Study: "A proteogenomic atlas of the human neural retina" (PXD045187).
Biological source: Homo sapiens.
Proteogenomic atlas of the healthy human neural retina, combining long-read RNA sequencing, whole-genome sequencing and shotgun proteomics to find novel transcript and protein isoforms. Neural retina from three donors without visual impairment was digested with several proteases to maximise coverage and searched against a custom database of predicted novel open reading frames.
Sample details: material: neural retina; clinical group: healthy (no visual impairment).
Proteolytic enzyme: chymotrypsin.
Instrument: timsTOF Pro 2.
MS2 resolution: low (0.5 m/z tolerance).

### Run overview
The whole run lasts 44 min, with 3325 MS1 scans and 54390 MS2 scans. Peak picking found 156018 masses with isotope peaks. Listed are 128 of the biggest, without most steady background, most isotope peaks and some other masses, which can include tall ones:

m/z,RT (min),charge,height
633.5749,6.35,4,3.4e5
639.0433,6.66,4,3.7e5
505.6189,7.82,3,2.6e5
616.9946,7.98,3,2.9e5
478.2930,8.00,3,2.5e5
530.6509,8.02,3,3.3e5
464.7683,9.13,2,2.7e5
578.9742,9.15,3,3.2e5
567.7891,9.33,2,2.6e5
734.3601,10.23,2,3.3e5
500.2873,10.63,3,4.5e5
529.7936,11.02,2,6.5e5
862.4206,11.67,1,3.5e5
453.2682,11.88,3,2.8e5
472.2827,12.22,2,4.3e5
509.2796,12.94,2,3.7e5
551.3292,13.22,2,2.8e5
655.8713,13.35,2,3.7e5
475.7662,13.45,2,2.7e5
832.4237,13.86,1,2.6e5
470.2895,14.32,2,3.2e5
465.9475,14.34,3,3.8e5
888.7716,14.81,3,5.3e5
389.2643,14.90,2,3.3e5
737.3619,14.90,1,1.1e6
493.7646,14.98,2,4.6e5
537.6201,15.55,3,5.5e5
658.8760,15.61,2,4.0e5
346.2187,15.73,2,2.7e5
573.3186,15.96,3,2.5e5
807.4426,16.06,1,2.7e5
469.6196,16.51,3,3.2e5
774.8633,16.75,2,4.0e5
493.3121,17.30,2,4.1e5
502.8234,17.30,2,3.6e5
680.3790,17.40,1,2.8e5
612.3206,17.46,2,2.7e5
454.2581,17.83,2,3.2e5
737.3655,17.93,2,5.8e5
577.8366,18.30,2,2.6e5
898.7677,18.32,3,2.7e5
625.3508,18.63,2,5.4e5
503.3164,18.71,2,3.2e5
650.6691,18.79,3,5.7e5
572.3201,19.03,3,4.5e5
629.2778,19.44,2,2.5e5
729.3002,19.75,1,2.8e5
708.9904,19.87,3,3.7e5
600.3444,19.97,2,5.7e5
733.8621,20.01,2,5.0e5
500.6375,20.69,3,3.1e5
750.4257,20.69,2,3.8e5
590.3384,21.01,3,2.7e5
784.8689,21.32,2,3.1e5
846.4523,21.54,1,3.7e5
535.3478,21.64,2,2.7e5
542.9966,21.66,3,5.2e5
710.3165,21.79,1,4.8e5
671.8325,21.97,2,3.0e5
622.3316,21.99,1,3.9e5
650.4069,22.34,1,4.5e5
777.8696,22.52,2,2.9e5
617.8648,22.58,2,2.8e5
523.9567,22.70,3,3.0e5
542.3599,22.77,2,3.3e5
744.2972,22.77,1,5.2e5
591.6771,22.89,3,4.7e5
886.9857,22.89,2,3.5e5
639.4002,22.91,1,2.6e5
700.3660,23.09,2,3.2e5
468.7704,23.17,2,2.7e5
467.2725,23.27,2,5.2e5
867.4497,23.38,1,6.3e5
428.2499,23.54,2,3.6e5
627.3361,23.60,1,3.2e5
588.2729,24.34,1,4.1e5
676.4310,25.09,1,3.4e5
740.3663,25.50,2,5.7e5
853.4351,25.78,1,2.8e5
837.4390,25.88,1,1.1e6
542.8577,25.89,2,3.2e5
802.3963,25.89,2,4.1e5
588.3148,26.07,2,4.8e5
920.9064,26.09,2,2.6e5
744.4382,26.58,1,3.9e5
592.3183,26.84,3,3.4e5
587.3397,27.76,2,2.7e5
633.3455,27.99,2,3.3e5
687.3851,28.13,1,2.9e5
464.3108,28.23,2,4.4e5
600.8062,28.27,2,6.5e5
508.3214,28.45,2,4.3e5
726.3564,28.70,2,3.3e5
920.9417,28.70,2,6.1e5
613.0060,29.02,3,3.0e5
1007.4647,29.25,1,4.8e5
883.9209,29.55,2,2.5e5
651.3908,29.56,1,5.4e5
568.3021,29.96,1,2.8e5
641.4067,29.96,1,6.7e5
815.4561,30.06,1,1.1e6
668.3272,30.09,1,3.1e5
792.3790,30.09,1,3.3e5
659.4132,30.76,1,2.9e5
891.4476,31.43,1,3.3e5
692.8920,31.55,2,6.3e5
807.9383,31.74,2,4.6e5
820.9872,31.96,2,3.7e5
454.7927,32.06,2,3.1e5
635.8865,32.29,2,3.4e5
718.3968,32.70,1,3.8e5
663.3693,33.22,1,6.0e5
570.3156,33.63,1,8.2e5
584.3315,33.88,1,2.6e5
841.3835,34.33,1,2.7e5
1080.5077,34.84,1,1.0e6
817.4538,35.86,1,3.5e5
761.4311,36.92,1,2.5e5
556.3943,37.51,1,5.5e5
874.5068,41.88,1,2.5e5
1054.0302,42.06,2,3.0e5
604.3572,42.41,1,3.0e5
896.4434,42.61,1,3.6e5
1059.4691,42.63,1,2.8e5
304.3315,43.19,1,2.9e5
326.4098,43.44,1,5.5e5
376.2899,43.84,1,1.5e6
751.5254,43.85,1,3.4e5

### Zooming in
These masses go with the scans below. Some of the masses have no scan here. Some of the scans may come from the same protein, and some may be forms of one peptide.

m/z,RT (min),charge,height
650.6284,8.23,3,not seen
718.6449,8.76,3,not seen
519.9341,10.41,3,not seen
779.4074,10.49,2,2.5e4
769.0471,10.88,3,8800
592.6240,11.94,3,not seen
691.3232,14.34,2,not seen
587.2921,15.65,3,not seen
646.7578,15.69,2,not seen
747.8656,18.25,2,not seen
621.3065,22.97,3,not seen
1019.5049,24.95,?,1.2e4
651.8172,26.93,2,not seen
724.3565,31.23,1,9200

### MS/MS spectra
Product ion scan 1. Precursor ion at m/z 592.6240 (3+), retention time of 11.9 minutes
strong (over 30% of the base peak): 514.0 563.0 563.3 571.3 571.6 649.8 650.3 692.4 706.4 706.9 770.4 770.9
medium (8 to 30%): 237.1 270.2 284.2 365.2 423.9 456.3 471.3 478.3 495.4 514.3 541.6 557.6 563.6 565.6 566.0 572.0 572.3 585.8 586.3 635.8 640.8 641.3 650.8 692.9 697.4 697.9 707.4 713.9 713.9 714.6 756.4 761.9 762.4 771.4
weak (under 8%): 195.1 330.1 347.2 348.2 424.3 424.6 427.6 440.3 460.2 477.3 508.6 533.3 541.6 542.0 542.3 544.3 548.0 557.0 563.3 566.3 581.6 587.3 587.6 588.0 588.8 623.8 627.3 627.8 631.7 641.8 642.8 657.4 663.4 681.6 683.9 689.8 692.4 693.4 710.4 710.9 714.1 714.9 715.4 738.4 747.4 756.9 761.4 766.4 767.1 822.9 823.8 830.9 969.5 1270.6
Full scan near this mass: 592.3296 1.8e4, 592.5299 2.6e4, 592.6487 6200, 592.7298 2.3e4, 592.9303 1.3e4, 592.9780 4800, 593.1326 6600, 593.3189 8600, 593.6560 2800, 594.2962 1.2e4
Assignments: y2 = 237.1 | y3 = 365.2 | y4 = 478.3 | b2 = 270.2 | b4 = 495.4 | b6 = 738.4 | b9++ = 542.3 | b10++ = 585.8 | b11++ = 649.8 | b12++ = 706.4 | b13++ = 770.4 | b13+++ = 514.0 | b14+++ = 563.0 | y3-H2O = 347.2 | y3-NH3 = 348.2 | b11-H2O++ = 640.8
Sequence: RLPKNETDESQIQM[Oxidation]A
Reliability: high, 99%
Protein: Complexin-3 (CPLX3, Q8WVH0)

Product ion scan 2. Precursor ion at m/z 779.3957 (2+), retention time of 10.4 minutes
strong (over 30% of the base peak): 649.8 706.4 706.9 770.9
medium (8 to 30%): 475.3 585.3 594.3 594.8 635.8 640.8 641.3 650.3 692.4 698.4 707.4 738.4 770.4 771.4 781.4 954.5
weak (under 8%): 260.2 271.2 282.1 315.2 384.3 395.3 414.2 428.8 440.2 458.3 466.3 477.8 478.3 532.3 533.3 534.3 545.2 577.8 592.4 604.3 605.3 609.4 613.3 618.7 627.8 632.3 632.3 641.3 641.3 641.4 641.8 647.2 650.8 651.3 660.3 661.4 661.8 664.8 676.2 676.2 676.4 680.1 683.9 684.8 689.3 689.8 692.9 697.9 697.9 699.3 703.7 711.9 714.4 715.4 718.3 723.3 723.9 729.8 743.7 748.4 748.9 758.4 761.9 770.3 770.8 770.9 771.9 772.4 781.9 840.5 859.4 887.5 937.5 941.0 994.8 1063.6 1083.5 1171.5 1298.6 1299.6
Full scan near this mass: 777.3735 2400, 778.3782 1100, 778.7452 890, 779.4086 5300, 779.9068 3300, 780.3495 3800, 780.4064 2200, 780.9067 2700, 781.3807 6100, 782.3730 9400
Relative to scan 1, this peptide measures about 218.07 Da lighter. Shared peaks include scan 1's b6, b11++ and b12++. Moved by the same mass: scan 1's y4 to 260.2 (y2 here).
Assignments: y2 = 260.2 | y4 = 475.3 | y5 = 604.3 | b5 = 609.4 | b6 = 738.4 | b8 = 954.5 | b9 = 1083.5 | b11 = 1298.6 | b11++ = 649.8 | b12++ = 706.4 | y4-NH3 = 458.3 | y11-H2O++ = 635.8 | y12-H2O++ = 692.4 | b4-NH3 = 478.3 | b5-NH3 = 592.4 | b8-NH3 = 937.5 | b11-H2O++ = 640.8 | precursor-H2O++ = 770.4 | b11 isotope = 1299.6
Sequence: RLPKNETDESQIQ
Reliability: high, 99%
Protein: Complexin-3 (CPLX3, Q8WVH0)

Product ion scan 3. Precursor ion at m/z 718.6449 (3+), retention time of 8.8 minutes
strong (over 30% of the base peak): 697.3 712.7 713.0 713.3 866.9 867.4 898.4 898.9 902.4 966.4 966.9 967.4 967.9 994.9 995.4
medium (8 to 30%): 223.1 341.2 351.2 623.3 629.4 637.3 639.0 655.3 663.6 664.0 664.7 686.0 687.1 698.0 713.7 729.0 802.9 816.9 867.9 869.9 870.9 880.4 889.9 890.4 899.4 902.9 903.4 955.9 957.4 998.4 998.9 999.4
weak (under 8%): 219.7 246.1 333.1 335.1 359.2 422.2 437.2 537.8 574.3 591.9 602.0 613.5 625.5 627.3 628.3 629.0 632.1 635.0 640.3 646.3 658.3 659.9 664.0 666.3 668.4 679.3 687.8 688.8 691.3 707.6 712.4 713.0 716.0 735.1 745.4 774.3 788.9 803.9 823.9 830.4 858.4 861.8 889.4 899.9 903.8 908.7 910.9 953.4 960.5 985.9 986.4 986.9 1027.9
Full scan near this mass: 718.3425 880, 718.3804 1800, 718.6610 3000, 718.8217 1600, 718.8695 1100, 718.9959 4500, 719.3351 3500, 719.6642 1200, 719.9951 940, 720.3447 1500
Assignments: y2 = 223.1 | y3 = 351.2 | y4 = 422.2 | y18++ = 869.9 | y19++ = 898.4 | y20+++ = 637.3 | y21++ = 998.9 | b3 = 246.1 | b4 = 359.2 | b9 = 774.3 | b15++ = 687.8 | b19++ = 866.9 | b21++ = 966.9 | b22++ = 995.4 | b22+++ = 664.0 | b4-H2O = 341.2 | b21-H2O++ = 957.4 | b10 or b20++ = 902.4 | precursor-H2O+++ = 713.0
Sequence: TGSLGGGEDKGDGDKSAAEAQGM[Oxidation]
Reliability: high, 99%
Protein: Complexin-3 (CPLX3, Q8WVH0)

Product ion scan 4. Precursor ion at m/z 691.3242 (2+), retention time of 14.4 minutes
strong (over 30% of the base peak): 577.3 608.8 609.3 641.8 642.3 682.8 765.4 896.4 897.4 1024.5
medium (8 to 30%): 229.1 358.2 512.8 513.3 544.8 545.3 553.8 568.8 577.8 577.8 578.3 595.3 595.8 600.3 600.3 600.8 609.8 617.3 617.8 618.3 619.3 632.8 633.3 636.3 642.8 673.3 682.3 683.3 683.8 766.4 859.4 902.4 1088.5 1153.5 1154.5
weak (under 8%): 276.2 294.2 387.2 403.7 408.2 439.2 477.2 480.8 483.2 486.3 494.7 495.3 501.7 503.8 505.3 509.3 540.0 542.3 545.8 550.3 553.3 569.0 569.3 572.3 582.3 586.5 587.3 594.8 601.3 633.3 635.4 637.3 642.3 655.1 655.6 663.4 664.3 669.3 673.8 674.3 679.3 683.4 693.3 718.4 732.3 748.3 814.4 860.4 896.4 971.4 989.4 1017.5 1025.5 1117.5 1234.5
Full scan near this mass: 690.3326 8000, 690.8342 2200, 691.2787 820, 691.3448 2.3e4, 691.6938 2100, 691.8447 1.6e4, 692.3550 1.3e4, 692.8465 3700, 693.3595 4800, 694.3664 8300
Assignments: y2 = 294.2 | y5 = 636.3 | y6 = 765.4 | y7 = 896.4 | y8 = 1024.5 | y8++ = 512.8 | y9 = 1153.5 | y9++ = 577.3 | y10++ = 641.8 | b2 = 229.1 | b3 = 358.2 | b4 = 486.3 | b5 = 617.3 | b7 = 902.4 | b8 = 1017.5 | b9 = 1088.5 | b9++ = 544.8 | b10++ = 608.8 | y2-H2O = 276.2 | y5-H2O = 618.3 | y6-NH3 = 748.3 | y10-H2O++ = 632.8 | b5-NH3 = 600.3 | a6 = 718.4 | a8 = 989.4 | precursor-H2O++ = 682.3 | y5 isotope = 637.3 | y6 isotope = 766.4 | y8 isotope = 1025.5 | y9 isotope = 1154.5
Sequence: VEEKMERDAQF
Reliability: high, 99%
Protein: Complexin-3 (CPLX3, Q8WVH0)

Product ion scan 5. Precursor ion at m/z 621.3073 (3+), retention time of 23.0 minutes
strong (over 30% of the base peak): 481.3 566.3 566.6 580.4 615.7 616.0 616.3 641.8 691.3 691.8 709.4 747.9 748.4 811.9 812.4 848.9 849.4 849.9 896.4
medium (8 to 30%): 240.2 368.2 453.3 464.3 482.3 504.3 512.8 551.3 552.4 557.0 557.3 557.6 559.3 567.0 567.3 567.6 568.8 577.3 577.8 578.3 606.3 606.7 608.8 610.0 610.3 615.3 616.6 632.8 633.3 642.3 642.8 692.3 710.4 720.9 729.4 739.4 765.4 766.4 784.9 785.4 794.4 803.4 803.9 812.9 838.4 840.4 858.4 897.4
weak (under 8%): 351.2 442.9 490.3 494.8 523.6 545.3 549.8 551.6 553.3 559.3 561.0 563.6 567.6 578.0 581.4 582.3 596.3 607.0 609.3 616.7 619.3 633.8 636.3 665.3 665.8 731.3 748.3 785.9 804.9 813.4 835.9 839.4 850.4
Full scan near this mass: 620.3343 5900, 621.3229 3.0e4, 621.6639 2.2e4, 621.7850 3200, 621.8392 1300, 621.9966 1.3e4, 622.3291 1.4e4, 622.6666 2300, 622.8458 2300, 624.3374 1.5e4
Against scan 4, the neutral mass is about 480.27 Da heavier. The peaks in common include that scan's y5, y6, y7, y8++, y9++ and y10++. Shifted by that mass, divided by the ion's charge: scan 4's b2 to 709.4 (b6 here), b3 to 838.4 (b7 here), b9++ to 784.9 (b13++ here), b10++ to 848.9 (b14++ here).
Assignments: y5 = 636.3 | y6 = 765.4 | y7 = 896.4 | y8++ = 512.8 | y9++ = 577.3 | y10++ = 641.8 | y11++ = 691.3 | y12++ = 747.9 | y13++ = 811.9 | b2 = 240.2 | b3 = 368.2 | b4 = 481.3 | b5 = 580.4 | b6 = 709.4 | b7 = 838.4 | b13++ = 784.9 | b14++ = 848.9 | b14+++ = 566.6 | y5-NH3 = 619.3 | b3-NH3 = 351.2 | b4-NH3 = 464.3 | a4 = 453.3 | a5 = 552.4 | precursor-H2O+++ = 615.7 | b4 isotope = 482.3 | b5 isotope = 581.4 | b6 isotope = 710.4 | y6 isotope = 766.4 | b7 isotope = 839.4 | y7 isotope = 897.4
Sequence: [Gln->pyro-Glu]-QKQLVEEKMERDAQF
Reliability: high, 99%
Protein: Complexin-3 (CPLX3, Q8WVH0)

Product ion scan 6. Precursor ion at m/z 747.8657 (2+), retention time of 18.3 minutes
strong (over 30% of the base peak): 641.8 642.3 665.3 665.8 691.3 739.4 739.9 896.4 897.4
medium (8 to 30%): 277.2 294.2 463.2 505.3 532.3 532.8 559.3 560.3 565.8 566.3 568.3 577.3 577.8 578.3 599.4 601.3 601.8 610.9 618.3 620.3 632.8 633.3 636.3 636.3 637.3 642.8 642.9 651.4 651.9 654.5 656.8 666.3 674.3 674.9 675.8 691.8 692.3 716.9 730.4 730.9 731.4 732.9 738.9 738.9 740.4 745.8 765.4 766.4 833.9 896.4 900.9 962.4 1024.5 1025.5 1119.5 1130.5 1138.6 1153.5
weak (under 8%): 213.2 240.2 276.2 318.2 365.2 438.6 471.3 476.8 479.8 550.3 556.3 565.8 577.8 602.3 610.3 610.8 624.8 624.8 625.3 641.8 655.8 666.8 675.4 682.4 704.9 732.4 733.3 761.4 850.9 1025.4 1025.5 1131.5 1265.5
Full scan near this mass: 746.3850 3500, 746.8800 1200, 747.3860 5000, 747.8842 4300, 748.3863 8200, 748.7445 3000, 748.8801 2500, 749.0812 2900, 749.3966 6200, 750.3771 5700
Against scan 4, this peptide measures about 113.08 Da heavier. Recurring here: that scan's y2, y5, y6, y7, y8, y9, y9++ and y10++. Shifted by that mass, divided by the ion's charge: that scan's b3 to 471.3 (b4 here), b4 to 599.4 (b5 here), b5 to 730.4 (b6 here), b8 to 1130.5 (b9 here), b10++ to 665.3 (b11++ here).
Assignments: y2 = 294.2 | y3 = 365.2 | y5 = 636.3 | y6 = 765.4 | y7 = 896.4 | y8 = 1024.5 | y9 = 1153.5 | y9++ = 577.3 | y10++ = 641.8 | y11++ = 691.3 | b2 = 213.2 | b4 = 471.3 | b5 = 599.4 | b6 = 730.4 | b9 = 1130.5 | b11++ = 665.3 | y2-H2O = 276.2 | y2-NH3 = 277.2 | y4-NH3 = 463.2 | y5-H2O = 618.3 | y10-NH3 = 1265.5 | precursor-H2O++ = 738.9 | y6 isotope = 766.4 | y8 isotope = 1025.4 | b9 isotope = 1131.5
Sequence: LVEEKMERDAQF
Reliability: high, 99%
Protein: Complexin-3 (CPLX3, Q8WVH0)

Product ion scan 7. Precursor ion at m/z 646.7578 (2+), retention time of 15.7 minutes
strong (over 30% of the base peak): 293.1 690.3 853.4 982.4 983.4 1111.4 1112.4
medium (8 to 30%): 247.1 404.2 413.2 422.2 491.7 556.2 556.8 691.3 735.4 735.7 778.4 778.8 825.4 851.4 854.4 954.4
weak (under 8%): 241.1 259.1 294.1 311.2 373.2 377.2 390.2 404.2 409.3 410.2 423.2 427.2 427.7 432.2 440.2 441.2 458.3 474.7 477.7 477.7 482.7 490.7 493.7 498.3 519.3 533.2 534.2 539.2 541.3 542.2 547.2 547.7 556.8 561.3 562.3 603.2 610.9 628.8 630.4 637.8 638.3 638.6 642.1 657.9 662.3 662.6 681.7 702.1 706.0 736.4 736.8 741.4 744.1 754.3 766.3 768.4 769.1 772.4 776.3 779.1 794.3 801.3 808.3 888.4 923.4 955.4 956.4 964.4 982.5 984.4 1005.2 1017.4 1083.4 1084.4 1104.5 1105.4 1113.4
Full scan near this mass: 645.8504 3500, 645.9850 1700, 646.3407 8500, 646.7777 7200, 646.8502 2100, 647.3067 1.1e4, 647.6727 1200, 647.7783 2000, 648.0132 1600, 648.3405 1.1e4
Assignments: y2 = 311.2 | y3 = 440.2 | y4 = 603.2 | y7 = 1017.4 | y8 = 1104.5 | b4 = 432.2 | b5 = 561.3 | b6 = 690.3 | b7 = 853.4 | b8 = 982.4 | b8++ = 491.7 | b9 = 1111.4 | b9++ = 556.2 | y3-H2O = 422.2 | b8-H2O = 964.4 | a4 = 404.2 | a7 = 825.4 | a8 = 954.4 | y3-H2O isotope = 423.2 | b6 isotope = 691.3 | b7 isotope = 854.4 | y8 isotope = 1105.4 | b9 isotope = 1112.4
Sequence: GMSREEYEEY
Reliability: high, 99%
Protein: Complexin-3 (CPLX3, Q8WVH0)

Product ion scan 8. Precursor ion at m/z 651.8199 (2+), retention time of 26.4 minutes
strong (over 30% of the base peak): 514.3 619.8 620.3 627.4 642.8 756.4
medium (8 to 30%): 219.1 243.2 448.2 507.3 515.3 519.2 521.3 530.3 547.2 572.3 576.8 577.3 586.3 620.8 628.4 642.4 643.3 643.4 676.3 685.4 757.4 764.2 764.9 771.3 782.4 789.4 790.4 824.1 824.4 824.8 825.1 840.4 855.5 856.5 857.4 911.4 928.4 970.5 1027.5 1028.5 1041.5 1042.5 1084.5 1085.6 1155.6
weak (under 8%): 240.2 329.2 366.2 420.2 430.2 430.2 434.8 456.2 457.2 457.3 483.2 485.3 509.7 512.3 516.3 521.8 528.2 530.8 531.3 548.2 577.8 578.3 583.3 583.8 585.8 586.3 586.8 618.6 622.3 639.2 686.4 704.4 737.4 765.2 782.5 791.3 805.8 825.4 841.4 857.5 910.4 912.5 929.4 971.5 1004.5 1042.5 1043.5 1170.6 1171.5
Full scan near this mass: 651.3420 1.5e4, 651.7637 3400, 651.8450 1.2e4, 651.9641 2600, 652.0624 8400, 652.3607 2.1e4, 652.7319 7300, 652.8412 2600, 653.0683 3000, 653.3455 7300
Assignments: y4 = 514.3 | y5 = 627.4 | y6 = 756.4 | y7 = 855.5 | y8 = 970.5 | y9 = 1027.5 | y10 = 1084.5 | y11 = 1155.6 | b2 = 219.1 | b5 = 448.2 | b6 = 547.2 | b7 = 676.3 | b8 = 789.4 | b10 = 1042.5 | b11 = 1171.5 | b11++ = 586.3 | y2-H2O = 243.2 | b5-H2O = 430.2 | b8-H2O = 771.3 | a5 = 420.2 | a6 = 519.2 | precursor-H2O++ = 642.8 | y4 isotope = 515.3 | b6 isotope = 548.2 | y5 isotope = 628.4 | y6 isotope = 757.4 | b8 isotope = 790.4 | y8 isotope = 971.5 | y9 isotope = 1028.5 | y10 isotope = 1085.6
Sequence: M[Oxidation]AGGDVELPREL
Reliability: high, 99%
Protein: Complexin-3 (CPLX3, Q8WVH0)

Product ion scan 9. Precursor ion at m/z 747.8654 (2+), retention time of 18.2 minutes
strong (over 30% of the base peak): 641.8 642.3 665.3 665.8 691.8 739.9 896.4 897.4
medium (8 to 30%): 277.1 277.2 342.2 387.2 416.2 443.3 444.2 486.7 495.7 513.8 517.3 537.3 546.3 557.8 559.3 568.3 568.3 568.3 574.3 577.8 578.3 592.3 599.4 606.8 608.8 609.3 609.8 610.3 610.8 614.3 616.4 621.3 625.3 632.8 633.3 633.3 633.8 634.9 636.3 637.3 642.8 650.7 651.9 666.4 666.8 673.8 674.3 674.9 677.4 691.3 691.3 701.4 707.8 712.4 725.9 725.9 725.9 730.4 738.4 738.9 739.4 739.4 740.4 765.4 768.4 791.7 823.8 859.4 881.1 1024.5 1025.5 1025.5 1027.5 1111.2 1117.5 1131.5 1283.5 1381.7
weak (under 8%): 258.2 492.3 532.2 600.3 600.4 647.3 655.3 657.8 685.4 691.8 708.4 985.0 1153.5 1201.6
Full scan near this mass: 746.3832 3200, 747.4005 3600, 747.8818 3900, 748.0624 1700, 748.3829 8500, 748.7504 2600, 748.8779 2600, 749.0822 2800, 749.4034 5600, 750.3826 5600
The same precursor as scan 6 and at about the same time. The peaks in common include scan 6's b11++, y5, y6, y7, y8, y9, y10++ and y11++.
Assignments: y5 = 636.3 | y6 = 765.4 | y7 = 896.4 | y8 = 1024.5 | y9 = 1153.5 | y10++ = 641.8 | y11 = 1381.7 | y11++ = 691.3 | b3 = 342.2 | b5 = 599.4 | b6 = 730.4 | b7 = 859.4 | b10 = 1201.6 | b11++ = 665.3 | y2-NH3 = 277.1 | b6-H2O = 712.4 | a4 = 443.3 | precursor-H2O++ = 738.9 | b5 isotope = 600.3 | y7 isotope = 897.4 | y8 isotope = 1025.5
Sequence: LVEEKMERDAQF
Reliability: high, 99%
Protein: Complexin-3 (CPLX3, Q8WVH0)

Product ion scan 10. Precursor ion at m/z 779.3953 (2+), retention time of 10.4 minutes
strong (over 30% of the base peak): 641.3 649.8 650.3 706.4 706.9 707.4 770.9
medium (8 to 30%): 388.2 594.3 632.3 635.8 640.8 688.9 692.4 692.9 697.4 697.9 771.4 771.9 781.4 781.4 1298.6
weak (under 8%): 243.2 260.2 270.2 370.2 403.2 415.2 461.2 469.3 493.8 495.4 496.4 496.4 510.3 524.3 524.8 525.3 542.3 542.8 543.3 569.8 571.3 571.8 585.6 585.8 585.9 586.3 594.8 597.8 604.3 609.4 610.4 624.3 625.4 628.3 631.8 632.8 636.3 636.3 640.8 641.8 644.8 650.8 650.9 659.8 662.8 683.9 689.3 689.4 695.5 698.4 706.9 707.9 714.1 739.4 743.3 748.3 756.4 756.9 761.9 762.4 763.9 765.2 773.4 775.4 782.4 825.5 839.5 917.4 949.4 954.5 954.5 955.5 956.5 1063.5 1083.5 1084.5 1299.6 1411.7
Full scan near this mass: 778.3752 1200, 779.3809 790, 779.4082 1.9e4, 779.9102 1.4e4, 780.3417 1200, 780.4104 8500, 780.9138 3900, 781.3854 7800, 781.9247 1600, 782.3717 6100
The same precursor as scan 2 and at about the same time. The peaks in common include scan 2's b5, b8, b9, b11, b11++, b12++, y2 and y5.
Assignments: y2 = 260.2 | y3 = 388.2 | y5 = 604.3 | y8 = 949.4 | y9 = 1063.5 | b2 = 270.2 | b4 = 495.4 | b5 = 609.4 | b7 = 839.5 | b8 = 954.5 | b9 = 1083.5 | b11 = 1298.6 | b11++ = 649.8 | b12 = 1411.7 | b12++ = 706.4 | y2-NH3 = 243.2 | y5-H2O = 586.3 | y11-H2O++ = 635.8 | y12-H2O++ = 692.4 | b11-H2O++ = 640.8 | b12-H2O++ = 697.4 | b9 isotope = 1084.5 | b11 isotope = 1299.6
Sequence: RLPKNETDESQIQ
Reliability: high, 99%
Protein: Complexin-3 (CPLX3, Q8WVH0)

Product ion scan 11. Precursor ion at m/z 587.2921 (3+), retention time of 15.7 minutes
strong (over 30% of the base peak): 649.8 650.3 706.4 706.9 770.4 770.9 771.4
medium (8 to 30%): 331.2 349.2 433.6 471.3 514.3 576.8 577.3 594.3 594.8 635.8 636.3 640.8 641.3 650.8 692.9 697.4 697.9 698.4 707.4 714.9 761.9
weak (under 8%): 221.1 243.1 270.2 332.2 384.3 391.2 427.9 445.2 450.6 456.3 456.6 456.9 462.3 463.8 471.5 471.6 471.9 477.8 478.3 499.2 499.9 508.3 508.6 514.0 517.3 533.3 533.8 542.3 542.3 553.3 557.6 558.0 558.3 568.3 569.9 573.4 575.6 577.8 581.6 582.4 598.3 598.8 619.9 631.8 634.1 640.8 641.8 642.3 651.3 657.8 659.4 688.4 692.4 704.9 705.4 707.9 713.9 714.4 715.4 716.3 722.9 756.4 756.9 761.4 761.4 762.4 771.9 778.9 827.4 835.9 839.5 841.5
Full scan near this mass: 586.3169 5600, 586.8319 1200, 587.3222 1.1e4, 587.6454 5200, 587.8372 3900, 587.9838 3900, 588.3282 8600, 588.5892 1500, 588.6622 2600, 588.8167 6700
Against scan 1, this peptide measures about 16.00 Da lighter. Recurring here: that scan's b2, b11++, b12++, b13++ and b13+++. Shifted by that mass: that scan's y2 to 221.1, y3 to 349.2, y4 to 462.3.
Assignments: y2 = 221.1 | y3 = 349.2 | y4 = 462.3 | b2 = 270.2 | b7 = 839.5 | b11++ = 649.8 | b12++ = 706.4 | b13++ = 770.4 | b13+++ = 514.3 | y3-H2O = 331.2 | b10-H2O++ = 576.8 | b11-H2O++ = 640.8 | y12++ or b12-H2O++ = 697.4
Sequence: RLPKNETDESQIQMA
Reliability: high, 99%
Protein: Complexin-3 (CPLX3, Q8WVH0)

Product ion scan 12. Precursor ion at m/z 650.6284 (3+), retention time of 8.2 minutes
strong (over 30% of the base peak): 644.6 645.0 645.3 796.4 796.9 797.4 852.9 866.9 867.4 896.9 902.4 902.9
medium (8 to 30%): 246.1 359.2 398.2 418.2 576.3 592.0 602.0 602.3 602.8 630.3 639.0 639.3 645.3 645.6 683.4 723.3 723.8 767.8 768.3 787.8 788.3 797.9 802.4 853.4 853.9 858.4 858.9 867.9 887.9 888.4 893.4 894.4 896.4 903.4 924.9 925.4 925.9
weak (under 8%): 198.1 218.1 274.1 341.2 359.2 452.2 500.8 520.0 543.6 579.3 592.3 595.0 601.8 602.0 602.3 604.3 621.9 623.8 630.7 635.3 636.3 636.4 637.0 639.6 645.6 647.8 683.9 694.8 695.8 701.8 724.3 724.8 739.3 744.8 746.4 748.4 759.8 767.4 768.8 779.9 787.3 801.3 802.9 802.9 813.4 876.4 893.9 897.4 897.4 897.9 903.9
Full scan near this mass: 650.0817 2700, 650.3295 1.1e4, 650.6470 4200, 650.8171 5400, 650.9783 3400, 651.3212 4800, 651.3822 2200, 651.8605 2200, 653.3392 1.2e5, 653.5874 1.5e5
Compared with scan 3, the neutral mass is about 204.05 Da lighter. Shared peaks include that scan's b3, b4 and b19++. Shifted by that mass, divided by the ion's charge: scan 3's y18++ to 767.8 (y16++ here), y19++ to 796.4 (y17++ here), y21++ to 896.4 (y19++ here).
Assignments: y4 = 418.2 | y6 = 576.3 | y9 = 876.4 | y15++ = 739.3 | y16++ = 767.8 | y17++ = 796.4 | y18++ = 852.9 | y19++ = 896.4 | y20++ = 924.9 | b3 = 246.1 | b4 = 359.2 | b19++ = 866.9 | b4-H2O = 341.2 | b5-H2O = 398.2 | b20-H2O++ = 893.4 | b18++ or y8-NH3 = 802.4 | b10 or b20++ = 902.4 | precursor-H2O+++ = 644.6
Sequence: TGSLGGGEDKGDGDKSAAEAQ
Reliability: high, 99%
Protein: Complexin-3 (CPLX3, Q8WVH0)

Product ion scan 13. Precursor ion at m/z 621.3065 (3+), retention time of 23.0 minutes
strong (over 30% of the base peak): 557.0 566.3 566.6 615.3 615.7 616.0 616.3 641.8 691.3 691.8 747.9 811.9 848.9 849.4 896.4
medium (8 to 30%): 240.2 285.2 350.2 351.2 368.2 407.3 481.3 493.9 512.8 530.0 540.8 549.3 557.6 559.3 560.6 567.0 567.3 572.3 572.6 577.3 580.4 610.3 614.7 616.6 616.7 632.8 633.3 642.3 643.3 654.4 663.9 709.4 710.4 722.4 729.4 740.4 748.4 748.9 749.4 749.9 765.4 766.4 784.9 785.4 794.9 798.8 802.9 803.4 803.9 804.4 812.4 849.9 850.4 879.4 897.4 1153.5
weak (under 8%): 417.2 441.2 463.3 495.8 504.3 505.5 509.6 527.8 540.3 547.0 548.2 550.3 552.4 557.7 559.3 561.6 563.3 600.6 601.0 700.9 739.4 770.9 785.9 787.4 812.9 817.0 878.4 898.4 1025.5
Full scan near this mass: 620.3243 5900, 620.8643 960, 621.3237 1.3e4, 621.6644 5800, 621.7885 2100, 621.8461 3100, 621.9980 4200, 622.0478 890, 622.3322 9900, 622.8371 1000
The same precursor as scan 5 and at about the same time. The peaks in common include scan 5's y6, y7, y8++, y9++, y10++, y11++, y12++ and y13++.
Assignments: y6 = 765.4 | y7 = 896.4 | y8++ = 512.8 | y9 = 1153.5 | y9++ = 577.3 | y10++ = 641.8 | y11++ = 691.3 | y12++ = 747.9 | y13++ = 811.9 | b2 = 240.2 | b3 = 368.2 | b4 = 481.3 | b5 = 580.4 | b6 = 709.4 | b9++ = 549.3 | b13++ = 784.9 | b14++ = 848.9 | b14+++ = 566.6 | y7-H2O = 878.4 | b3-H2O = 350.2 | b5-NH3 = 563.3 | b9-H2O++ = 540.3 | a5 = 552.4 | precursor-H2O+++ = 615.7 | y6 isotope = 766.4 | y7 isotope = 897.4
Sequence: [Gln->pyro-Glu]-QKQLVEEKMERDAQF
Reliability: high, 99%
Protein: Complexin-3 (CPLX3, Q8WVH0)

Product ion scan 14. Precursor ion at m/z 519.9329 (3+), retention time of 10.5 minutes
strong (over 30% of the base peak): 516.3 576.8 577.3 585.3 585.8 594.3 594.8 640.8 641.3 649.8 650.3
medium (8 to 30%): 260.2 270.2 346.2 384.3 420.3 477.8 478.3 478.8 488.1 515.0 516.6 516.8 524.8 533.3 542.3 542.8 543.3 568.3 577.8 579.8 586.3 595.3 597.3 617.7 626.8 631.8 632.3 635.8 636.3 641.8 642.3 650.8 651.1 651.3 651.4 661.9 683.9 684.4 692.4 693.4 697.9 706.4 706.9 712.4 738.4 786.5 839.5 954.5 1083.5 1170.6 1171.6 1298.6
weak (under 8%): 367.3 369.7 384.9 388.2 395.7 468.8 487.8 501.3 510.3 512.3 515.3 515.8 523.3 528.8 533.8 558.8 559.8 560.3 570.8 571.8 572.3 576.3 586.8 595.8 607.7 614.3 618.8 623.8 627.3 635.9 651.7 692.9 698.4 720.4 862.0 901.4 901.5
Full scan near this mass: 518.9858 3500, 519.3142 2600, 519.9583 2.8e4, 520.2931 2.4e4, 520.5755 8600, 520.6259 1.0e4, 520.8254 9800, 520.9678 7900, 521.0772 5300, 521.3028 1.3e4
Same neutral mass as scan 2, in a different charge state and at about the same time. Recurring here: scan 2's b6, b8, b9, b11, b11++, b12++ and y2.
Assignments: y2 = 260.2 | y3 = 388.2 | b2 = 270.2 | b3 = 367.3 | b6 = 738.4 | b6++ = 369.7 | b7 = 839.5 | b7++ = 420.3 | b8 = 954.5 | b8++ = 477.8 | b9 = 1083.5 | b9++ = 542.3 | b10 = 1170.6 | b10++ = 585.8 | b11 = 1298.6 | b11++ = 649.8 | b12++ = 706.4 | b6-H2O = 720.4 | b9-H2O++ = 533.3 | b10-H2O++ = 576.8 | b11-H2O++ = 640.8 | b10 isotope = 1171.6
Sequence: RLPKNETDESQIQ
Reliability: high, 99%
Protein: Complexin-3 (CPLX3, Q8WVH0)

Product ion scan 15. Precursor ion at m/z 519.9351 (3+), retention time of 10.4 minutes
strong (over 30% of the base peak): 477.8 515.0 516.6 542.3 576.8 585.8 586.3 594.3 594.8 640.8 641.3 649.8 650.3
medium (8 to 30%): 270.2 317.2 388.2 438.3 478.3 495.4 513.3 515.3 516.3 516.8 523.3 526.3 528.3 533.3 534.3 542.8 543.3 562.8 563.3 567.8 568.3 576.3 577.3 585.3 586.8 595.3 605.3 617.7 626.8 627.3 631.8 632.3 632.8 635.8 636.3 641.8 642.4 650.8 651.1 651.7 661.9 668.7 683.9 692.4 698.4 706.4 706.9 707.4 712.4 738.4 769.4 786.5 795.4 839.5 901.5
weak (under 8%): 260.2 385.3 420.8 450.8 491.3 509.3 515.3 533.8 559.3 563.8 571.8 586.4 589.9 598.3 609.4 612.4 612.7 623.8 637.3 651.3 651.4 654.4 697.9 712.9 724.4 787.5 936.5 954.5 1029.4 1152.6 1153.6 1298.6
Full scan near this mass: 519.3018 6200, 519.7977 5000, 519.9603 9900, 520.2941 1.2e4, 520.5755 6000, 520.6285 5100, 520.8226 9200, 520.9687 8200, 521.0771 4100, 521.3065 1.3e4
The same precursor as scan 14 and at about the same time. The peaks in common include scan 14's b8++, b9++, b10++, b11, b11++, b12++, y2 and y3.
Assignments: y2 = 260.2 | y3 = 388.2 | b2 = 270.2 | b4 = 495.4 | b5 = 609.4 | b6 = 738.4 | b7 = 839.5 | b8 = 954.5 | b8++ = 477.8 | b9++ = 542.3 | b10++ = 585.8 | b11 = 1298.6 | b11++ = 649.8 | b12++ = 706.4 | b8-H2O = 936.5 | b9-H2O++ = 533.3 | b10-H2O = 1152.6 | b10-H2O++ = 576.8 | b11-H2O++ = 640.8
Sequence: RLPKNETDESQIQ
Reliability: high, 99%
Protein: Complexin-3 (CPLX3, Q8WVH0)

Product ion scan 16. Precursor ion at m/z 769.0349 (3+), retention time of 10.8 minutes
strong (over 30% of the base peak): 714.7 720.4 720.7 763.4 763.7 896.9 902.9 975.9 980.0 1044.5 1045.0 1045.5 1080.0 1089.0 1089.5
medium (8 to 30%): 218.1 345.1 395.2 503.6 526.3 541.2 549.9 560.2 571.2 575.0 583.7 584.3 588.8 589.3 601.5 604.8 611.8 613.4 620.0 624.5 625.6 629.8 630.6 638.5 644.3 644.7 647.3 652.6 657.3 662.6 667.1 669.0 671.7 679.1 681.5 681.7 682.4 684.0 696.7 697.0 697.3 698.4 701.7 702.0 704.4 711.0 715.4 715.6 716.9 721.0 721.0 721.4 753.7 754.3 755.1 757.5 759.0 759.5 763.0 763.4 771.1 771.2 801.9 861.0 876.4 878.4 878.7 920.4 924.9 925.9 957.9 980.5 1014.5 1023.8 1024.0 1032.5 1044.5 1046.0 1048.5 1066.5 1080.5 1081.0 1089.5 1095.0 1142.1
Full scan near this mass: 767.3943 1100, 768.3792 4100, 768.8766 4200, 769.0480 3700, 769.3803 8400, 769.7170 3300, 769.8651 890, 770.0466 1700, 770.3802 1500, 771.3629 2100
Against scan 12, this peptide measures about 355.22 Da heavier. Shared peaks include that scan's y9 and y20++. Shifted by that mass, divided by the ion's charge: that scan's b19++ to 1045.0 (b22++ here).
Assignments: y2 = 218.1 | y7 = 704.4 | y9 = 876.4 | y11 = 1048.5 | y12++ = 588.8 | y14++ = 711.0 | y20++ = 924.9 | y21++ = 975.9 | y23++ = 1089.0 | b11 = 1014.5 | b15++ = 715.4 | b21++ = 980.0 | b22++ = 1045.0 | b23++ = 1080.0 | b6-NH3 = 584.3 | precursor-H2O+++ = 763.4
Sequence: KNLTGSLGGGEDKGDGDKSAAEAQ
Reliability: high, 99%
Protein: Complexin-3 (CPLX3, Q8WVH0)

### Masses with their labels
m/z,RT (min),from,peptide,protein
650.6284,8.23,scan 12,TGSLGGGEDKGDGDKSAAEAQ,CPLX3
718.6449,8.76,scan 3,TGSLGGGEDKGDGDKSAAEAQGM[Oxidation],CPLX3
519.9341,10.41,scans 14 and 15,RLPKNETDESQIQ,CPLX3
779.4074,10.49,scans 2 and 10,RLPKNETDESQIQ,CPLX3
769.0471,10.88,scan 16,KNLTGSLGGGEDKGDGDKSAAEAQ,CPLX3
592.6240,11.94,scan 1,RLPKNETDESQIQM[Oxidation]A,CPLX3
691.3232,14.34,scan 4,VEEKMERDAQF,CPLX3
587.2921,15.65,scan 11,RLPKNETDESQIQMA,CPLX3
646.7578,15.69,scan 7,GMSREEYEEY,CPLX3
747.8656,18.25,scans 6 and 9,LVEEKMERDAQF,CPLX3
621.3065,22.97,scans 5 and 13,[Gln->pyro-Glu]-QKQLVEEKMERDAQF,CPLX3
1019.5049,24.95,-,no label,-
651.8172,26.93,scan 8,M[Oxidation]AGGDVELPREL,CPLX3
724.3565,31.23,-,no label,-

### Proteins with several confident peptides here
- Scans 1, 2, 3, 4, 5, 6, 7, 8, 9, 10, 11, 12, 13, 14, 15 and 16: 10 peptides of Complexin-3 (CPLX3, Q8WVH0). These scans cover residues 14-62 and 81-105 of its 158 residues.